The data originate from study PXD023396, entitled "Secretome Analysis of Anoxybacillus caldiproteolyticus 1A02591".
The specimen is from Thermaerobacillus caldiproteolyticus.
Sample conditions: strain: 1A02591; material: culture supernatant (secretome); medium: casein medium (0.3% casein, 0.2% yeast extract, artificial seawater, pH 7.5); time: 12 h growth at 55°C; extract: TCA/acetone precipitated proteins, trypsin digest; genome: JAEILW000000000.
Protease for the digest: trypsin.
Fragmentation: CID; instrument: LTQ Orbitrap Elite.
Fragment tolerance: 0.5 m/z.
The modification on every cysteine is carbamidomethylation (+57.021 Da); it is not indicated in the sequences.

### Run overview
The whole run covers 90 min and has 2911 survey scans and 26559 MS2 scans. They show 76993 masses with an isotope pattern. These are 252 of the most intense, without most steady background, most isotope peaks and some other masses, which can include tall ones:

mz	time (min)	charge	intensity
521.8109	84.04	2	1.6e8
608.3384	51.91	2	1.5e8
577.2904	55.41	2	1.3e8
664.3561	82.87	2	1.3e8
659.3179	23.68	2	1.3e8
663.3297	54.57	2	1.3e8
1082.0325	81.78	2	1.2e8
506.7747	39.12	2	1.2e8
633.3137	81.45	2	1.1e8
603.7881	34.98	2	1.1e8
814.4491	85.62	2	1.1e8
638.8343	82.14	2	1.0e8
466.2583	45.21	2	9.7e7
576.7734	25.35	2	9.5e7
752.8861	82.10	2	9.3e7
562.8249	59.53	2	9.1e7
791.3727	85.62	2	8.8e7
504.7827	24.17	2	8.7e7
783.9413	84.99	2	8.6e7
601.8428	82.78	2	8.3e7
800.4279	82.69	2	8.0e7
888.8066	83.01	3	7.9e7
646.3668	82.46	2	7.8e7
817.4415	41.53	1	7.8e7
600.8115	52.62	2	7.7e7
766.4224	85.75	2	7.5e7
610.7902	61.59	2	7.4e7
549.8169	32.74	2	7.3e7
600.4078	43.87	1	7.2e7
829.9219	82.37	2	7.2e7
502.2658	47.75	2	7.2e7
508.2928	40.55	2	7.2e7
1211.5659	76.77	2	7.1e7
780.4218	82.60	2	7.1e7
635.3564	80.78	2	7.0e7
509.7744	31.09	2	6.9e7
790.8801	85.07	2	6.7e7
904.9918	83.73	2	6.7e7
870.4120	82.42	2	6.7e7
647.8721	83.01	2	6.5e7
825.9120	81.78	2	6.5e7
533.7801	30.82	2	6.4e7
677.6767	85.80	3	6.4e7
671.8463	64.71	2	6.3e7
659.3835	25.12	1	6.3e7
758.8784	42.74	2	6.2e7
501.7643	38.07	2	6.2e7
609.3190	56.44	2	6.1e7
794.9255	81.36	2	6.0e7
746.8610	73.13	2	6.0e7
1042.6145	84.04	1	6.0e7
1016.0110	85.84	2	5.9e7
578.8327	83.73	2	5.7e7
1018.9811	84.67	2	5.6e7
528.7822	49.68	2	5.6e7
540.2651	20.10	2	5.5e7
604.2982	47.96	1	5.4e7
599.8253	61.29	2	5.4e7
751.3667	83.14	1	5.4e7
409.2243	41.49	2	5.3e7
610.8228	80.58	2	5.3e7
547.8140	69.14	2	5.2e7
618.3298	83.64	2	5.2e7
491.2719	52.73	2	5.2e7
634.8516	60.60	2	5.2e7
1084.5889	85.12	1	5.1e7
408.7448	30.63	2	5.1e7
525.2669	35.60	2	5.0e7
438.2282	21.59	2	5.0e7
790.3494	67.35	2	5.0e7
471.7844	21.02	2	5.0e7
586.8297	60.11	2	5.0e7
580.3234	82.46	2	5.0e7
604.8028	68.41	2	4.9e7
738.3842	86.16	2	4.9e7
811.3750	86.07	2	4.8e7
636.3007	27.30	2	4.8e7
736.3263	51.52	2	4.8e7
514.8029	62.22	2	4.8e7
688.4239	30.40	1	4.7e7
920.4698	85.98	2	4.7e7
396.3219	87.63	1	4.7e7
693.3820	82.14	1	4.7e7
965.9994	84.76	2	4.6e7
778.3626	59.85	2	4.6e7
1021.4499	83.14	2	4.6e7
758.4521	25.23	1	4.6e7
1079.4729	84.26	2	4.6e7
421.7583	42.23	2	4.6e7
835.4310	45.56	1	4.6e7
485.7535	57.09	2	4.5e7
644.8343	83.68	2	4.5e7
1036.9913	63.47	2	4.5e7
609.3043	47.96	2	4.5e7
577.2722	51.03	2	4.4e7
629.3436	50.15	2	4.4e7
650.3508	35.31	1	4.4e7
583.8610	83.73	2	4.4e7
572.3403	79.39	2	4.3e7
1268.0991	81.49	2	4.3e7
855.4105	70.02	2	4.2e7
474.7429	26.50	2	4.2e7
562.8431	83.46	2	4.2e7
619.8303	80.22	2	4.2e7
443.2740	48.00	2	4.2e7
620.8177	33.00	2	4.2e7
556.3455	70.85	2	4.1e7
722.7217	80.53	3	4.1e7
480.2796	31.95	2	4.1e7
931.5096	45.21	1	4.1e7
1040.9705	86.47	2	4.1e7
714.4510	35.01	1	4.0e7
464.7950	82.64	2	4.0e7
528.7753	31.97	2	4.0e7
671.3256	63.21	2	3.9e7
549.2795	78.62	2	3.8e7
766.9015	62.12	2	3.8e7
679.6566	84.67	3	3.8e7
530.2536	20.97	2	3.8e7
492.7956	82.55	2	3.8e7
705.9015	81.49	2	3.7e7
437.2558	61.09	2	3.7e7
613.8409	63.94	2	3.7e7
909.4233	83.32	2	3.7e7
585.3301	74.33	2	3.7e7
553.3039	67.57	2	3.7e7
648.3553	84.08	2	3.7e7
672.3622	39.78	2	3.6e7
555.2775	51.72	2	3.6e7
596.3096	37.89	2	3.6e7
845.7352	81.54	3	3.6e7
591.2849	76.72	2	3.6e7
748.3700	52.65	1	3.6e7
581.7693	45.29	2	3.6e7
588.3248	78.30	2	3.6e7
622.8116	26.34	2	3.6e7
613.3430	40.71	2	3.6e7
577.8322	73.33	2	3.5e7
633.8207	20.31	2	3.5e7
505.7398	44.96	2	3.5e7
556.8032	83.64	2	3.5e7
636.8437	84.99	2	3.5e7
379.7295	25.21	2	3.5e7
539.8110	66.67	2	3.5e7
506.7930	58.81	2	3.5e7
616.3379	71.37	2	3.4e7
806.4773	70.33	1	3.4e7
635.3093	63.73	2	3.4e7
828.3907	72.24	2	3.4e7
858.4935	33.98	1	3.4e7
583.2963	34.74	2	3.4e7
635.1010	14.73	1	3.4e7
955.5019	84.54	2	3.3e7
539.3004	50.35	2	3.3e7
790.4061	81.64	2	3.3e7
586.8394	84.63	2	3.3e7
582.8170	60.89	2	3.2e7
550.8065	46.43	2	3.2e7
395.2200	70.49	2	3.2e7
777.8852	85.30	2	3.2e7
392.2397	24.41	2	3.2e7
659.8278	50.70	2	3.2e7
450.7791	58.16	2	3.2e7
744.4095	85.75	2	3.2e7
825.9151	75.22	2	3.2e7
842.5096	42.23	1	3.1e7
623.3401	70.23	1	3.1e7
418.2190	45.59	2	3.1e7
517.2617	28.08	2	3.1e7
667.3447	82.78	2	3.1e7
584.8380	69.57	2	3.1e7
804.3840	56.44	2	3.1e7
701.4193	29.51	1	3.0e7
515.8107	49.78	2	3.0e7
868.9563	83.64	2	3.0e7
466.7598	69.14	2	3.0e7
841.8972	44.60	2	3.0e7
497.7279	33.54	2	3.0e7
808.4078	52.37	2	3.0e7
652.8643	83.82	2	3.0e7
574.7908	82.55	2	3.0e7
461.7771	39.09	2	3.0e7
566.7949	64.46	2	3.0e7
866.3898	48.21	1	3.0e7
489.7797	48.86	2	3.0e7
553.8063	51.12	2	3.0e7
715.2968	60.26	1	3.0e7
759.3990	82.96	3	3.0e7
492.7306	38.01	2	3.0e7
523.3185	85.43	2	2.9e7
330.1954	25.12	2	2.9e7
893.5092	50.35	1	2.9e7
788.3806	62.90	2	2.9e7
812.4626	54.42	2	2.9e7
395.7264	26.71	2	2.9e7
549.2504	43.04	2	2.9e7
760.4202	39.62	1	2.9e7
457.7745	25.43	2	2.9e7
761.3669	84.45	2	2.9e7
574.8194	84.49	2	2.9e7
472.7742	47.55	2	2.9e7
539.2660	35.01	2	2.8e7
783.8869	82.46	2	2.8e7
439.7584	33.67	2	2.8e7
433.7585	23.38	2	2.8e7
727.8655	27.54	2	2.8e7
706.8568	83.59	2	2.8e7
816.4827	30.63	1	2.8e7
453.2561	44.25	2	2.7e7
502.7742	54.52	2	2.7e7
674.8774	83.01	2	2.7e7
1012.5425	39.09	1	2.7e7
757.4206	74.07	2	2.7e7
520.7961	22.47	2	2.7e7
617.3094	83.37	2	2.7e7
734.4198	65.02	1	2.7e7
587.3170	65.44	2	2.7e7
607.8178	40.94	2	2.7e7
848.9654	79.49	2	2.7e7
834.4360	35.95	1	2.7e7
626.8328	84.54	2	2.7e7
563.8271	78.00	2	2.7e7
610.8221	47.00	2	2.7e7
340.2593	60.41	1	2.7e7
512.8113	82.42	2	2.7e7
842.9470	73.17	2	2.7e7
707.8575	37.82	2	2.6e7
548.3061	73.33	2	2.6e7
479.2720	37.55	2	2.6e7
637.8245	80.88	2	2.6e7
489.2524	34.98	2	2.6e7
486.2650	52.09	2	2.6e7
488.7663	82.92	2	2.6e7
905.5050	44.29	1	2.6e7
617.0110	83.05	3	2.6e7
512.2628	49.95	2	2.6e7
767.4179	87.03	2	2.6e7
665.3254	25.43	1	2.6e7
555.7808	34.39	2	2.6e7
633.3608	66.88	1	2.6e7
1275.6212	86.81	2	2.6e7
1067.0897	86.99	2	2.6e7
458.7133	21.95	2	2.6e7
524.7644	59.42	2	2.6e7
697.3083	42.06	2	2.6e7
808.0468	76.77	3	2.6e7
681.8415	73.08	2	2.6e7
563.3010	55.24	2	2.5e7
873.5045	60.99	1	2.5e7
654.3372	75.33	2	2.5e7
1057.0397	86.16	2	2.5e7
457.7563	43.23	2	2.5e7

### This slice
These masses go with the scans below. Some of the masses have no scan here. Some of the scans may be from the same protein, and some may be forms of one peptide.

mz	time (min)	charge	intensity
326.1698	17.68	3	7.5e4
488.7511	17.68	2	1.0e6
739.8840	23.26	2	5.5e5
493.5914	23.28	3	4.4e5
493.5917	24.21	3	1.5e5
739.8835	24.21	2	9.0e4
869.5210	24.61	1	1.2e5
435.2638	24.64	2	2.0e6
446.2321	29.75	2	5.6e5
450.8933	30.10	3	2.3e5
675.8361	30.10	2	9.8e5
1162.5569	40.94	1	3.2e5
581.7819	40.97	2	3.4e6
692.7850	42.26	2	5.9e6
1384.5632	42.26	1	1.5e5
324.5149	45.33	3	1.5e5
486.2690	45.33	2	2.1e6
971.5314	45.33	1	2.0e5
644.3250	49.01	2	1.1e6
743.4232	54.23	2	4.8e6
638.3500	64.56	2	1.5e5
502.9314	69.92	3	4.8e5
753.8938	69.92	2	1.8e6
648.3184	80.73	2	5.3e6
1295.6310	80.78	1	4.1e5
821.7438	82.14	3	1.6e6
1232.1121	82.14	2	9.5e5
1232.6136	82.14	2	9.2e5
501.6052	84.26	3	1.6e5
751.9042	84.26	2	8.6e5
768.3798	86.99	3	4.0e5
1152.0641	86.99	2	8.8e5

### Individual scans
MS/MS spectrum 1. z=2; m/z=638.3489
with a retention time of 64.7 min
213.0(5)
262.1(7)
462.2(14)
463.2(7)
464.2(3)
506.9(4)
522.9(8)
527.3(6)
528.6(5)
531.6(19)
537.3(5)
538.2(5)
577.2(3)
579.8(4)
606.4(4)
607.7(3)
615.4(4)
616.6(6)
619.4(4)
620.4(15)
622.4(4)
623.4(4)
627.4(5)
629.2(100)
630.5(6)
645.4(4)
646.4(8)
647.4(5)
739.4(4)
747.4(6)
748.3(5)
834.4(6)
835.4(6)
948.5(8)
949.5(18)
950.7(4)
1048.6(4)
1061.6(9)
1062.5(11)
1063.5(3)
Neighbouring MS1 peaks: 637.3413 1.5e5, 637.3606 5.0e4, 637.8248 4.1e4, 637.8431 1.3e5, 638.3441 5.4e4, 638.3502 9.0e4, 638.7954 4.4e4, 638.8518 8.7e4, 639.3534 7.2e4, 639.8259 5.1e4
Call: LVINSLGDAESR at M+2 (0.90)
Fragment assignments: b2 213.0 | y2 262.1 | y4 462.2 | b5 527.3 | y10++ 531.6 | y5 577.2 | b6-H2O 622.4 | b6-NH3 623.4 | p-NH3++ 629.2 | y7 747.4 | y8 834.4 | y9 948.5 | y10 1061.6

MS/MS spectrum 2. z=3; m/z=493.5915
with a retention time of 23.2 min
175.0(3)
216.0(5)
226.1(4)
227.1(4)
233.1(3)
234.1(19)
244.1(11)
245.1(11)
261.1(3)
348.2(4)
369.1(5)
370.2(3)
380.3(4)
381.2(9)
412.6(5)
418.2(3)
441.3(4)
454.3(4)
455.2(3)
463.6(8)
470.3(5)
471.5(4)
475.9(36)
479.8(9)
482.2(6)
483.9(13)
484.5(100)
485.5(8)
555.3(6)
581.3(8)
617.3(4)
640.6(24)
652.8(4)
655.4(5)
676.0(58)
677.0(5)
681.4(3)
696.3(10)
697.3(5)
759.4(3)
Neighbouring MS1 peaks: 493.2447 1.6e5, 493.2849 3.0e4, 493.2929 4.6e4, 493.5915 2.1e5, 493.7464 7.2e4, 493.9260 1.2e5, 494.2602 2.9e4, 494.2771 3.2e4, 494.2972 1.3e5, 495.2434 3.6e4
Call: KAGIVADKDYQDR (0.99)
Fragment assignments: y1 175.0 | y3 418.2 | y7++ 470.3 | y9++ 555.3 | y4 581.3 | y11++ 640.6 | b12++ 652.8 | b7 655.4 | y12++ 676.0 | y5 696.3 | y5 M+1 697.3

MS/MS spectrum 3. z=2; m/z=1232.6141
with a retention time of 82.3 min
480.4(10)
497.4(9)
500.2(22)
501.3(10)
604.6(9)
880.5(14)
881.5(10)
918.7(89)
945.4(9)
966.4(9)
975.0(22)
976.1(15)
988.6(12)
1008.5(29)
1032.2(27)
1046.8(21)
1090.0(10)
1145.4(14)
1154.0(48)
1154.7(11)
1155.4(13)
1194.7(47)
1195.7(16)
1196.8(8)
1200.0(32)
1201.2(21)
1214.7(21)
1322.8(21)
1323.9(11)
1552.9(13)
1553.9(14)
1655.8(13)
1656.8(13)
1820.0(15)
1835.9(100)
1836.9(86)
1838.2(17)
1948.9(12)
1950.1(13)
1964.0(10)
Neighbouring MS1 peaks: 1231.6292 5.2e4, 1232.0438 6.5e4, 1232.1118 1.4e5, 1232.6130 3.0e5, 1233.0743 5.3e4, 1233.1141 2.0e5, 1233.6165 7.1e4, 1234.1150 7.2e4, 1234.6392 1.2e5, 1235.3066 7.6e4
Call: GTQDILPGETEKWQYIEQTAR at M+1 (0.90)
Fragment assignments: b5-H2O 497.4 | y7 880.5 | y7 M+1 881.5 | y15++ 918.7 | y16++ 975.0 | y8 1008.5 | y9 1194.7 | y9 M+1 1195.7 | y10 1322.8 | y10 M+1 1323.9 | y12 1552.9 | y12 M+1 1553.9 | y15 1835.9 | y15 M+1 1836.9 | y16 1948.9 | y16 M+1 1950.1

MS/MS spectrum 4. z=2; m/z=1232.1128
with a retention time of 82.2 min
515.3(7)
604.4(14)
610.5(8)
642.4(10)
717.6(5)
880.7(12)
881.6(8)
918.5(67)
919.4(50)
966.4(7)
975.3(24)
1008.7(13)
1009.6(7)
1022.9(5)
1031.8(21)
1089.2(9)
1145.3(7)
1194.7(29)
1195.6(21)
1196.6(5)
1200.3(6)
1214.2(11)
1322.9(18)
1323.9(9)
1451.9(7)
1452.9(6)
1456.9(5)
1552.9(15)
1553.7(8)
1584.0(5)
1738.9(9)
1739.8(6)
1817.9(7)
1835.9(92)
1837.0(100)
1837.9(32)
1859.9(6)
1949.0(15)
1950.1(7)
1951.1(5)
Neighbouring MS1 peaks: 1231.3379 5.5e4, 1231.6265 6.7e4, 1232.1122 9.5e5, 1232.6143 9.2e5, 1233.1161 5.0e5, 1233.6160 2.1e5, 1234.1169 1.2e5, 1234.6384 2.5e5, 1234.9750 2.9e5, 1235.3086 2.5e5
Call: GTQDILPGETEKWQYIEQTAR (0.99)
Fragment assignments: b5 515.3 | y5 604.4 | b6-H2O 610.5 | y6 717.6 | y7 880.7 | y7 M+1 881.6 | y15++ 918.5 | y16-H2O++ 966.4 | y16++ 975.3 | y8 1008.7 | y8 M+1 1009.6 | y17-H2O++ 1022.9 | y17++ 1031.8 | y18++ 1089.2 | b20++ 1145.3 | y9 1194.7 | y9 M+1 1195.6 | y10 1322.9 | y10 M+1 1323.9 | y11 1451.9 | y11 M+1 1452.9 | y12 1552.9 | y12 M+1 1553.7 | b14 1584.0 | y14 1738.9 | y14 M+1 1739.8 | y15-H2O 1817.9 | y15 1835.9 | y15 M+1 1837.0 | b16 1859.9 | y16 1949.0 | y16 M+1 1950.1

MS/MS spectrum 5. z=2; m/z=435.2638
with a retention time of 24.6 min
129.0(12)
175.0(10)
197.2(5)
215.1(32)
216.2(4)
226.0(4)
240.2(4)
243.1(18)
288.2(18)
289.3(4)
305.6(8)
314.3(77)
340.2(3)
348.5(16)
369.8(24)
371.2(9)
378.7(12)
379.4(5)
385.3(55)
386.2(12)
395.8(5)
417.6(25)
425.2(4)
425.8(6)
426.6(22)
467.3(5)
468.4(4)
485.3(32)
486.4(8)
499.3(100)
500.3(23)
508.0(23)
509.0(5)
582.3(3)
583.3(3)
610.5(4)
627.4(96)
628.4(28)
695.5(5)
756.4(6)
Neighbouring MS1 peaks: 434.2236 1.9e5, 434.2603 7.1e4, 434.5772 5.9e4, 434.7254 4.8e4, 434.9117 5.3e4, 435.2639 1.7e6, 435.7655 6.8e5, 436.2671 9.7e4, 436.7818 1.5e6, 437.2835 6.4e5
Call: LEKNPLR (0.99)
Fragment assignments: y1 175.0 | a2 215.1 | b2-NH3 226.0 | b2 243.1 | y2 288.2 | y5++ 314.3 | b6++ 348.5 | y6-H2O++ 369.8 | b3 371.2 | y6++ 378.7 | y3 385.3 | y3 M+1 386.2 | b4-H2O 467.3 | b4 485.3 | b4 M+1 486.4 | y4 499.3 | y4 M+1 500.3 | b5 582.3 | y5 627.4 | y5 M+1 628.4 | b6 695.5 | y6 756.4

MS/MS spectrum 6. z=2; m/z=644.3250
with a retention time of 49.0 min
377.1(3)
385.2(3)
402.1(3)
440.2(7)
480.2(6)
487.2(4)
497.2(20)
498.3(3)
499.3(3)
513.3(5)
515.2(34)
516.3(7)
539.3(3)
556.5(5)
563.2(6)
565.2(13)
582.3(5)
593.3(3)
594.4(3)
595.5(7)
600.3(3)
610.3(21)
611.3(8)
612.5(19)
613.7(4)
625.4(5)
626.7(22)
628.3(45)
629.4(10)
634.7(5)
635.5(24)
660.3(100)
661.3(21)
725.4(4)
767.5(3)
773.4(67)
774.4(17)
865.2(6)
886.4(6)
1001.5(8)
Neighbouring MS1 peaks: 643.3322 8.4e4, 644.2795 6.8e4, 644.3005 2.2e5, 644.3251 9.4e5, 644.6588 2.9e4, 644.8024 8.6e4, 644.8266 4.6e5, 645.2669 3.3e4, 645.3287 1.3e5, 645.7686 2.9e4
Relative to scan 4, this peptide measures about 1175.58 Da lighter. Recurring here: scan 4's b5. Shifted by that mass: that scan's y12 to 377.1 (y3 here), y14 to 563.2 (y5 here), y15 to 660.3 (y6 here), y16 to 773.4 (y7 here).
Call: GTQDILPGETEK (0.99)
Fragment assignments: y3 377.1 | b4-NH3 385.2 | b4 402.1 | a5 487.2 | b5-H2O 497.2 | b5 515.2 | b5 M+1 516.3 | y5 563.2 | y10++ 565.2 | a6 600.3 | b6-H2O 610.3 | b6-H2O M+1 611.3 | b6 628.3 | b6 M+1 629.4 | p-H2O++ 635.5 | y6 660.3 | y6 M+1 661.3 | b7 725.4 | y7 773.4 | y7 M+1 774.4 | y8 886.4 | y9 1001.5

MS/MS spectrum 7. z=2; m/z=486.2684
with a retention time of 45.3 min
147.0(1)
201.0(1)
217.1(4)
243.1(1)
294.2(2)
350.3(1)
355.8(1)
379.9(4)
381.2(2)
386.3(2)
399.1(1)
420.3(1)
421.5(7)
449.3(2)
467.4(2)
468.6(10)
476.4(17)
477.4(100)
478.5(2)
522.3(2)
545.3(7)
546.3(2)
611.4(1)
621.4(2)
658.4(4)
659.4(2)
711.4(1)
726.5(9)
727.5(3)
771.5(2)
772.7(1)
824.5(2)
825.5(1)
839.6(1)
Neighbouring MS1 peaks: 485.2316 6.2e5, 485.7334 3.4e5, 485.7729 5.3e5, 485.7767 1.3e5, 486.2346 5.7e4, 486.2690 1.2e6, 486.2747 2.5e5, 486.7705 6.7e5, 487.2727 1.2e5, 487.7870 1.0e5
Call: EALINHFK (0.90)
Fragment assignments: y2 294.2 | p-H2O++ 477.4 | y4 545.3 | y4 M+1 546.3 | y5 658.4 | y5 M+1 659.4 | y6 771.5 | y7-H2O 824.5

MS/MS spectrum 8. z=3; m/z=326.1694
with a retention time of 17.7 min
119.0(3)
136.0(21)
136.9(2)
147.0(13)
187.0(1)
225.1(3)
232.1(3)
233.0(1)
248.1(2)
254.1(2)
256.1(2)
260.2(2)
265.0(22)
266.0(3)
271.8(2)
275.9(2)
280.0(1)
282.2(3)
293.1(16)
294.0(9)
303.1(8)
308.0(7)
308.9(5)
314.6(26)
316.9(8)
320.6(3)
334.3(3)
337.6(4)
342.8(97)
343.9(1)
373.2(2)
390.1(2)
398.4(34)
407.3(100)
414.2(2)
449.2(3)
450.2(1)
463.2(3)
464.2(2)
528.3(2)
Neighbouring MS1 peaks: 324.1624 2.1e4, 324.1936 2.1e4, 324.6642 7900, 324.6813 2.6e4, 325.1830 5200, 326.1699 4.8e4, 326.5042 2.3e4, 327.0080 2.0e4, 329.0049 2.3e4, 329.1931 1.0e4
Call: YERPQAGR (0.99)
Fragment assignments: immonium Y 136.0 | b2++ 147.0 | b3++ 225.1 | y2 232.1 | b2 293.1 | y3 303.1 | b5++ 337.6 | y6++ 342.8 | y7-H2O++ 398.4 | y7++ 407.3 | b3 449.2

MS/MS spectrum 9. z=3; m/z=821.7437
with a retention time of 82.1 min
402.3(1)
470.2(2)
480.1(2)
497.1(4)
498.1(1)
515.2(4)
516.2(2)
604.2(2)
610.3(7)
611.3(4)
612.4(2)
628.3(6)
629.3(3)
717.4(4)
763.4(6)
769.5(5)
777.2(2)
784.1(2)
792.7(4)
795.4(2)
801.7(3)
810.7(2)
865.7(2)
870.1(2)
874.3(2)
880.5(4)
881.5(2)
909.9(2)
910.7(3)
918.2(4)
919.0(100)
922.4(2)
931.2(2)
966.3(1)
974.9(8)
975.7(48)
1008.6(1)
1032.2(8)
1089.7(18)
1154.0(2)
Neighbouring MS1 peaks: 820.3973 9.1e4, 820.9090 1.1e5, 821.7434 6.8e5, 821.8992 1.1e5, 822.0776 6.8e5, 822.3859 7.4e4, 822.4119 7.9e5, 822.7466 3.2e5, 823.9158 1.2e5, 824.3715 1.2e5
The same neutral mass as scan 4, in a different charge state and at about the same time. The peaks in common include scan 4's b5, y5 and y7.
Call: GTQDILPGETEKWQYIEQTAR (0.90)
Fragment assignments: b5-H2O 497.1 | b5-H2O M+1 498.1 | b5 515.2 | b5 M+1 516.2 | y5 604.2 | b6-H2O 610.3 | b6 628.3 | y7 880.5 | y7 M+1 881.5

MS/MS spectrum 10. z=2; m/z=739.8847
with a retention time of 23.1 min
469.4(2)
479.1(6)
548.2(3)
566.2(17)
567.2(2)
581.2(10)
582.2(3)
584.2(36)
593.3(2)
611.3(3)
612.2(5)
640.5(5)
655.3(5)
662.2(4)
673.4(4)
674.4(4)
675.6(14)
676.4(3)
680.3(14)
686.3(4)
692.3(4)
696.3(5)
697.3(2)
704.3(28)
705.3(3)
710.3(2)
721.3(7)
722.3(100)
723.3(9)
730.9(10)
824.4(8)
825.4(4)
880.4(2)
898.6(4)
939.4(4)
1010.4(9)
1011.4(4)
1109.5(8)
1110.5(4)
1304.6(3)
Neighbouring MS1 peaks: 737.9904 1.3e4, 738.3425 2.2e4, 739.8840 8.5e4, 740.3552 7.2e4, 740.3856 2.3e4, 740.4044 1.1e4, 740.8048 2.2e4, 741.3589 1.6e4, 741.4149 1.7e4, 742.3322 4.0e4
Same neutral mass as scan 2, in a different charge state and at about the same time. The peaks in common include scan 2's b7, y4, y5 and y12++.
Call: KAGIVADKDYQDR (0.99)
Fragment assignments: b5 469.4 | y4 581.2 | y4 M+1 582.2 | b7 655.3 | y12++ 675.6 | y5 696.3 | y5 M+1 697.3 | p-H2O++ 730.9 | y6 824.4 | y6 M+1 825.4 | b9-H2O 880.4 | b9 898.6 | y7 939.4 | y8 1010.4 | y8 M+1 1011.4 | y9 1109.5 | y9 M+1 1110.5 | b12 1304.6

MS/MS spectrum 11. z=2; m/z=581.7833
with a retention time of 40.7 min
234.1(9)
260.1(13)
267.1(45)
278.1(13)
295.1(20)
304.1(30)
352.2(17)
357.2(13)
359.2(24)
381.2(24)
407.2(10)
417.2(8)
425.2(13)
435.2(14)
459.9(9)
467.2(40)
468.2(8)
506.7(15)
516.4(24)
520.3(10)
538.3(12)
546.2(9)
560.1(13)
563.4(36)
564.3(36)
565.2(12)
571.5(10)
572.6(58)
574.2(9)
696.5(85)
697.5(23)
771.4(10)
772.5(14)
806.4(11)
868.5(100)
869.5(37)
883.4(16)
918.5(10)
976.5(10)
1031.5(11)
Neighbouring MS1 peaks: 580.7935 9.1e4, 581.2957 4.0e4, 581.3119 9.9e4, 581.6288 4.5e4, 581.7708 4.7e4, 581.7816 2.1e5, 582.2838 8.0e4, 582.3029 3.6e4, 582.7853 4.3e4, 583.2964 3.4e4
Call: MYGDPNQPIK (0.99)
Fragment assignments: y2 260.1 | a2 267.1 | b2 295.1 | b3 352.2 | y3 357.2 | b4 467.2 | b4 M+1 468.2 | y9++ 516.4 | b5-H2O 546.2 | b5 564.3 | b5 M+1 565.2 | p-H2O++ 572.6 | y6 696.5 | y6 M+1 697.5 | b7 806.4 | y8 868.5 | y8 M+1 869.5 | y9 1031.5

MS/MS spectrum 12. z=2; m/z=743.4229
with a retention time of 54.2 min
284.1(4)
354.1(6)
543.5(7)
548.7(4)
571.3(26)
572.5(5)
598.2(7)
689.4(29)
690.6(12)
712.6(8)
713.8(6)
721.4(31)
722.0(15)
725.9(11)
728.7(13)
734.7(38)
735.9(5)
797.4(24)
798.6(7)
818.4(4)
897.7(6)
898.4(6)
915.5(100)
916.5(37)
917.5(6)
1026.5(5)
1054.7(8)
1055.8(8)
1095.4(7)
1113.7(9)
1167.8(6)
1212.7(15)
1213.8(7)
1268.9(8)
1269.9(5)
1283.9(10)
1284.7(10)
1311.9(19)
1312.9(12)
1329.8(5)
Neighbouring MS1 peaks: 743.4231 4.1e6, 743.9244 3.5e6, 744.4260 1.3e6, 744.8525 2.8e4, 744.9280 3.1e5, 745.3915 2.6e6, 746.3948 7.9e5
Call: SITLRPEGTASVVR (0.99)
Fragment assignments: b3-H2O 284.1 | a5 543.5 | b5 571.3 | b5 M+1 572.5 | y7 689.4 | y7 M+1 690.6 | p-H2O++ 734.7 | b7 797.4 | b7 M+1 798.6 | y8 818.4 | y9-NH3 898.4 | y9 915.5 | y9 M+1 916.5 | b10 1026.5 | y10-NH3 1054.7 | b11 1113.7 | y11-NH3 1167.8 | b12 1212.7 | b12 M+1 1213.8 | b13 1311.9 | b13 M+1 1312.9

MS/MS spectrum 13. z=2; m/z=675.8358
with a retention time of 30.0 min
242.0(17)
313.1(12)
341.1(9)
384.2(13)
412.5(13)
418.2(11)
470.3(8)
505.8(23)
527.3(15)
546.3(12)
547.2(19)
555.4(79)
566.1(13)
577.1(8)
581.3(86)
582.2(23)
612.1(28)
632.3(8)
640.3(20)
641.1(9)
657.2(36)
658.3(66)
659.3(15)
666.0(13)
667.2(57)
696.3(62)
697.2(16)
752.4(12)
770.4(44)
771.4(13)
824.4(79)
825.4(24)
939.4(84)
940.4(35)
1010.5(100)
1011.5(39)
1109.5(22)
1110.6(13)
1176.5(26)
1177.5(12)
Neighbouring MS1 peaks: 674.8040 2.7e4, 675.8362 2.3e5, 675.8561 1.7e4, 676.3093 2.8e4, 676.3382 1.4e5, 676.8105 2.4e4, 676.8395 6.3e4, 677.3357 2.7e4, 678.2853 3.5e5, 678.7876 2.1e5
Compared with scan 2, the neutral mass is about 128.10 Da lighter. The peaks in common include that scan's y3, y4, y5, y7++, y9++ and y11++. Shifted by that mass, divided by the ion's charge: scan 2's b7 to 527.3 (b6 here), y12++ to 612.1 (y10++ here).
Call: AGIVADKDYQDR (0.99)
Fragment assignments: b3 242.0 | a4 313.1 | b4 341.1 | a5 384.2 | y3 418.2 | y7++ 470.3 | y8++ 505.8 | b6 527.3 | y9-H2O++ 546.3 | y9++ 555.4 | y4 581.3 | y4 M+1 582.2 | y10++ 612.1 | y11++ 640.3 | p-H2O++ 667.2 | y5 696.3 | y5 M+1 697.2 | b8-H2O 752.4 | b8 770.4 | b8 M+1 771.4 | y6 824.4 | y6 M+1 825.4 | y7 939.4 | y7 M+1 940.4 | y8 1010.5 | y8 M+1 1011.5 | y9 1109.5 | y9 M+1 1110.6 | b11 1176.5 | b11 M+1 1177.5

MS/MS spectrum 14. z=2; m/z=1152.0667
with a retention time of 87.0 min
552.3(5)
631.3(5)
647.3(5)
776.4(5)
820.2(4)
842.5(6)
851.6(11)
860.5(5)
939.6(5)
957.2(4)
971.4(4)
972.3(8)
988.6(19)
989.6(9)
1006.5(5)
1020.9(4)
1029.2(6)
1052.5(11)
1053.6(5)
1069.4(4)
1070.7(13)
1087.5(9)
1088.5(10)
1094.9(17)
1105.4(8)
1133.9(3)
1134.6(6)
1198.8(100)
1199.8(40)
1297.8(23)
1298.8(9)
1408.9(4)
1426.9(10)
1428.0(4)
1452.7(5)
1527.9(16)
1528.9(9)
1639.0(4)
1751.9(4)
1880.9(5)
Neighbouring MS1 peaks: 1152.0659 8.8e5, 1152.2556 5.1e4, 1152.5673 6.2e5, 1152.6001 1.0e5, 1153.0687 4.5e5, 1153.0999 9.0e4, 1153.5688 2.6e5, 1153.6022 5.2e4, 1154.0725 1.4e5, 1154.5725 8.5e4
Call: DMNTGEQTEVPLHSLVEYLK (0.99)
Fragment assignments: y4 552.3 | b6-NH3 631.3 | b7 776.4 | y7 851.6 | b8-NH3 860.5 | y17++ 972.3 | y8 988.6 | y8 M+1 989.6 | b9 1006.5 | y18++ 1029.2 | b10-H2O 1087.5 | b10-NH3 1088.5 | y19++ 1094.9 | b10 1105.4 | y10 1198.8 | y10 M+1 1199.8 | y11 1297.8 | y11 M+1 1298.8 | y12-H2O 1408.9 | y12 1426.9 | y12 M+1 1428.0 | b13 1452.7 | y13 1527.9 | y13 M+1 1528.9 | y14-NH3 1639.0 | b16 1751.9 | b17 1880.9

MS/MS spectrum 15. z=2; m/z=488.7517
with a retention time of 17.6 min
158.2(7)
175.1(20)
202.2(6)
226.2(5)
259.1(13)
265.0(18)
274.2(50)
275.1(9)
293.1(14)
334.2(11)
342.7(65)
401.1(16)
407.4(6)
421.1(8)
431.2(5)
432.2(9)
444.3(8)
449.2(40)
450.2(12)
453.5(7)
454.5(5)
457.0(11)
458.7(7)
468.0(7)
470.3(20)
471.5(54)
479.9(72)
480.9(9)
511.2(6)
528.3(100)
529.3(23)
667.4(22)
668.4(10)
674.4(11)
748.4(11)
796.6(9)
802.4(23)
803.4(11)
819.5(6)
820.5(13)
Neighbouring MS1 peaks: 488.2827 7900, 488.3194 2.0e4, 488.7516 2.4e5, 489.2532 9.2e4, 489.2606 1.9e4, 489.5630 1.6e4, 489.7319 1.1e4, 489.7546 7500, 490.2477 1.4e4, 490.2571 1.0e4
Same neutral mass as scan 8, in a different charge state and at about the same time. The peaks in common include scan 8's b2, b3, y6++ and y7++.
Call: YERPQAGR (0.99)
Fragment assignments: y1-NH3 158.2 | y1 175.1 | b2 293.1 | y6++ 342.7 | y7++ 407.4 | b3-NH3 432.2 | b3 449.2 | b3 M+1 450.2 | p-H2O++ 479.9 | y5-NH3 511.2 | y5 528.3 | y5 M+1 529.3 | y6-NH3 667.4 | y6-NH3 M+1 668.4 | b5 674.4 | b7 802.4 | b7 M+1 803.4

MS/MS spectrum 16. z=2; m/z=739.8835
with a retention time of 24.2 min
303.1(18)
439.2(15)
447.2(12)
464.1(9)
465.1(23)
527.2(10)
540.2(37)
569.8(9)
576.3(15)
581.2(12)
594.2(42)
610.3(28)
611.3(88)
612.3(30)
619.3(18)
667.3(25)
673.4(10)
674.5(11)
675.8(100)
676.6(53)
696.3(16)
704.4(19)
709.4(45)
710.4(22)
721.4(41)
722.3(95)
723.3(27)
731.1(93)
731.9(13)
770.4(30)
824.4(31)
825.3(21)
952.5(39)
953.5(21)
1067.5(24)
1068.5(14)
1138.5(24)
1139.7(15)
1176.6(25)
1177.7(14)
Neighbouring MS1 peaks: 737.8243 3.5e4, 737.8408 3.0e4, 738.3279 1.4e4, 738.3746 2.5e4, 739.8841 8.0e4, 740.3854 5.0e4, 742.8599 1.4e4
Relative to scan 13, this peptide measures about 128.10 Da heavier. The peaks in common include that scan's b6, b8 and b11. Shifted by that mass: scan 13's y4 to 709.4 (y5 here), y5 to 824.4 (y6 here), y6 to 952.5 (y7 here), y7 to 1067.5 (y8 here), y8 to 1138.5 (y9 here).
Call: AGIVADKDYQDRK (0.99)
Fragment assignments: b6 527.2 | y9++ 569.8 | y10++ 619.3 | y11++ 675.8 | y12++ 704.4 | y5 709.4 | y5 M+1 710.4 | p-H2O++ 731.1 | b8 770.4 | y6 824.4 | y6 M+1 825.3 | y7 952.5 | y7 M+1 953.5 | y8 1067.5 | y8 M+1 1068.5 | y9 1138.5 | y9 M+1 1139.7 | b11 1176.6 | b11 M+1 1177.7

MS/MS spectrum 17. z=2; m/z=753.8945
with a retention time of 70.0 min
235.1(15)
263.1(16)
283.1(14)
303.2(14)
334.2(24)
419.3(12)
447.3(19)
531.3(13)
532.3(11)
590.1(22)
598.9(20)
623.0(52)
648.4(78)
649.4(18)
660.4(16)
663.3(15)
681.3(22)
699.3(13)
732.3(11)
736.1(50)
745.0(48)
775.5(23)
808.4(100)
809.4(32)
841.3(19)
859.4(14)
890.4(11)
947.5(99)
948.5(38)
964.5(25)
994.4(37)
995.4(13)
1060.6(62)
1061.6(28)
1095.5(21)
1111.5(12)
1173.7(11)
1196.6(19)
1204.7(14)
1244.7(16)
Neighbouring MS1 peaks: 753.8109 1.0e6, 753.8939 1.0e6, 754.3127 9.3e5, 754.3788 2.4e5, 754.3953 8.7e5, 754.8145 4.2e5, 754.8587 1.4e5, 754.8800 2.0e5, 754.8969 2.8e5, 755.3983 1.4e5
Call: YVAILGDDELDRK (0.99)
Fragment assignments: a2 235.1 | b2 263.1 | y2 303.2 | b3 334.2 | a4 419.3 | b4 447.3 | y4 531.3 | y11++ 623.0 | y5 660.4 | b7 732.3 | p-H2O++ 745.0 | y6 775.5 | y7 890.4 | y8 947.5 | y8 M+1 948.5 | y9 1060.6 | y9 M+1 1061.6 | y10 1173.7 | b11 1204.7 | y11 1244.7

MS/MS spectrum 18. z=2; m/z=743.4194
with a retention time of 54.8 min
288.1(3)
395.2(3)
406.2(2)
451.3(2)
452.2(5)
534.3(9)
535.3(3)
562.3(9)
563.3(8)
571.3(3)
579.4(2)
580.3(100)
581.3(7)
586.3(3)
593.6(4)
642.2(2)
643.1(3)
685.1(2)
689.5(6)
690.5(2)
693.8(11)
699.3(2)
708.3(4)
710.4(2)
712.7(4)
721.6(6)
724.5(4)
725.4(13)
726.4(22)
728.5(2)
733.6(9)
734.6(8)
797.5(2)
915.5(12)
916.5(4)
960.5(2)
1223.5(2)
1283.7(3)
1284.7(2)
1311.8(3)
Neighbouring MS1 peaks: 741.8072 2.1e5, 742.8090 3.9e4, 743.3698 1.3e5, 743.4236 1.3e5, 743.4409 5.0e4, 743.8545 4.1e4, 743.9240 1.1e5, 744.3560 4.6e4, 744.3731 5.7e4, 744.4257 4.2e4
Same precursor as scan 12. Recurring here: that scan's b5, b7, b13, y7 and y9.
Call: SITLRPEGTASVVR (0.90)
Fragment assignments: b5 571.3 | y7 689.5 | y7 M+1 690.5 | b7 797.5 | y9 915.5 | y9 M+1 916.5 | a13 1283.7 | b13 1311.8

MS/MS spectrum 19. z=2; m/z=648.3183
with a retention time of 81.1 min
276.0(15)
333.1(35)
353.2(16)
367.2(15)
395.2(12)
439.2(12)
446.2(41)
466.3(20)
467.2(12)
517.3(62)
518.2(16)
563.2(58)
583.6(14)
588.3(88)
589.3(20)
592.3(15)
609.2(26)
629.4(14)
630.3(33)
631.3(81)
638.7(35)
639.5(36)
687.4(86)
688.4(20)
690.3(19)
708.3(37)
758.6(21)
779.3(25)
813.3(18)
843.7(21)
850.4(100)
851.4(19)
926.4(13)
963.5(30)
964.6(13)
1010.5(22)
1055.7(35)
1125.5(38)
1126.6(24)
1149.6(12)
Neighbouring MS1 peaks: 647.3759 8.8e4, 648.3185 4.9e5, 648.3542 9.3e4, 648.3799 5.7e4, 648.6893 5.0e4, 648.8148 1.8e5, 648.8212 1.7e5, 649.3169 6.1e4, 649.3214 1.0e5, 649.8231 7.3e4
Call: GIDCYVAALGEK (0.99)
Fragment assignments: y2 276.0 | y3 333.1 | y4 446.2 | y5 517.3 | y5 M+1 518.2 | y10++ 563.2 | y6 588.3 | y6 M+1 589.3 | b5 609.2 | p-H2O++ 639.5 | y7 687.4 | y7 M+1 688.4 | b6-H2O 690.3 | b6 708.3 | b7 779.3 | y8 850.4 | y8 M+1 851.4 | b9 963.5 | b9 M+1 964.6 | y9 1010.5 | y10 1125.5 | y10 M+1 1126.6 | b11 1149.6

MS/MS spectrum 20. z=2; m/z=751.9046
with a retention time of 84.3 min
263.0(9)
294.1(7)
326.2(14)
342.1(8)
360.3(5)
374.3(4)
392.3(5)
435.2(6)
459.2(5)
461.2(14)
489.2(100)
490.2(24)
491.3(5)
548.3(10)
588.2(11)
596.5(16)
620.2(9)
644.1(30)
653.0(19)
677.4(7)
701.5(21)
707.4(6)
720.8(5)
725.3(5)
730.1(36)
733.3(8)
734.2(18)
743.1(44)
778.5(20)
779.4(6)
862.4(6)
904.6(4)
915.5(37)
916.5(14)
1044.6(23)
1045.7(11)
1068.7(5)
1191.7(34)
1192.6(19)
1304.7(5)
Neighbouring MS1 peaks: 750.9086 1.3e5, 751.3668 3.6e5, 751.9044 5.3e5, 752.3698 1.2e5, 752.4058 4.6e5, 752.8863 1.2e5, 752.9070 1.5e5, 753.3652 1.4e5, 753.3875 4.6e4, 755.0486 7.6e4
Call: TPIFEHTELFLR (0.99)
Fragment assignments: b3-H2O 294.1 | y3 435.2 | b4 459.2 | y4 548.3 | b5 588.2 | y9++ 596.5 | y10-H2O++ 644.1 | y10++ 653.0 | y5 677.4 | y11++ 701.5 | b6-H2O 707.4 | b6 725.3 | p-H2O++ 743.1 | y6 778.5 | y6 M+1 779.4 | y7 915.5 | y7 M+1 916.5 | y8 1044.6 | y8 M+1 1045.7 | b9 1068.7 | y9 1191.7 | y9 M+1 1192.6 | y10 1304.7

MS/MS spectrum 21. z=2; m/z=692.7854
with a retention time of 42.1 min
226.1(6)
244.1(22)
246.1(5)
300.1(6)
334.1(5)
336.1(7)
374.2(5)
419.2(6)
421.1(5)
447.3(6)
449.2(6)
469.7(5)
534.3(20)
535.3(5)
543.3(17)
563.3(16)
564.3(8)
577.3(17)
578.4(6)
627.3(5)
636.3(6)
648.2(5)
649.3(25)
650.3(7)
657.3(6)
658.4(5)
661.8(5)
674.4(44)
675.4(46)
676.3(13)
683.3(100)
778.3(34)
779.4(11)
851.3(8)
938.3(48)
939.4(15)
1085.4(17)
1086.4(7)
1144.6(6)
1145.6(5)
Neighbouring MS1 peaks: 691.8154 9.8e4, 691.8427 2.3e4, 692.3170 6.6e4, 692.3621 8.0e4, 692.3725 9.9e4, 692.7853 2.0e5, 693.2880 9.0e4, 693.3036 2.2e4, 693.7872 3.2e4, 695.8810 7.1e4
Call: IGEFCEDCQAR (0.99)
Fragment assignments: y2 246.1 | b3 300.1 | y3 374.2 | a4 419.2 | b4 447.3 | y7++ 469.7 | y4 534.3 | y4 M+1 535.3 | y8++ 543.3 | y10-H2O++ 627.3 | y10++ 636.3 | y5 649.3 | y5 M+1 650.3 | p-H2O++ 683.3 | y6 778.3 | y6 M+1 779.4 | b7 851.3 | y7 938.3 | y7 M+1 939.4 | y8 1085.4 | y8 M+1 1086.4

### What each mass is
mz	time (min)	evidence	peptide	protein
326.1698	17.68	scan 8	YERPQAGR	hisS
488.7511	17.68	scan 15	YERPQAGR	hisS
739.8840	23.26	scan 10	KAGIVADKDYQDR	hisS
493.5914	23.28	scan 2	KAGIVADKDYQDR	hisS
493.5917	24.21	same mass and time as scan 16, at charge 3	AGIVADKDYQDRK	hisS
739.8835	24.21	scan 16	AGIVADKDYQDRK	hisS
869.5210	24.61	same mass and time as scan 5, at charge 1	LEKNPLR	hisS
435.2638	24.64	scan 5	LEKNPLR	hisS
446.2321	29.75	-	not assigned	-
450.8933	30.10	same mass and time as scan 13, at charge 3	AGIVADKDYQDR	hisS
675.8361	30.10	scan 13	AGIVADKDYQDR	hisS
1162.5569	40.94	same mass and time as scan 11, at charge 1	MYGDPNQPIK	hisS
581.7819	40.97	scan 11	MYGDPNQPIK	hisS
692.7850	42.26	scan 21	IGEFCEDCQAR	hisS
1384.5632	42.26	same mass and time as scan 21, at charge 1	IGEFCEDCQAR	hisS
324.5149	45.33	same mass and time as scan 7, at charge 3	EALINHFK	hisS
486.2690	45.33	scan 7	EALINHFK	hisS
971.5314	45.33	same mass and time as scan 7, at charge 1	EALINHFK	hisS
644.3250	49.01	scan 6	GTQDILPGETEK	hisS
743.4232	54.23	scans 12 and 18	SITLRPEGTASVVR	hisS
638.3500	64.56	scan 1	LVINSLGDAESR at M+2	hisS
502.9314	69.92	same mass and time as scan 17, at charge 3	YVAILGDDELDRK	hisS
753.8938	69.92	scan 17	YVAILGDDELDRK	hisS
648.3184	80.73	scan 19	GIDCYVAALGEK	hisS
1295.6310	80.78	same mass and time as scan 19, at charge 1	GIDCYVAALGEK	hisS
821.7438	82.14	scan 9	GTQDILPGETEKWQYIEQTAR	hisS
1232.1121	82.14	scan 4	GTQDILPGETEKWQYIEQTAR	hisS
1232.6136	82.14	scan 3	GTQDILPGETEKWQYIEQTAR at M+1	hisS
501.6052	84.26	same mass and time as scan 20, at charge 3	TPIFEHTELFLR	hisS
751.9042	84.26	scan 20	TPIFEHTELFLR	hisS
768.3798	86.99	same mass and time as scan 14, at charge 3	DMNTGEQTEVPLHSLVEYLK	hisS
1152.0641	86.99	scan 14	DMNTGEQTEVPLHSLVEYLK	hisS

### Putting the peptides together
- Scans 1, 2, 3, 4, 5, 6, 7, 8, 9, 10, 11, 12, 13, 14, 15, 16, 17, 18, 19, 20 and 21: 16 peptides of Histidine--tRNA ligase (hisS, A0A7V9Z440, Thermaerobacillus caldiproteolyticus). These scans cover residues 8-28, 41-52, 75-88, 95-104, 114-121, 162-173, 178-185, 188-205, 329-340, 354-367, 382-394 and 400-419 of its 423 residues.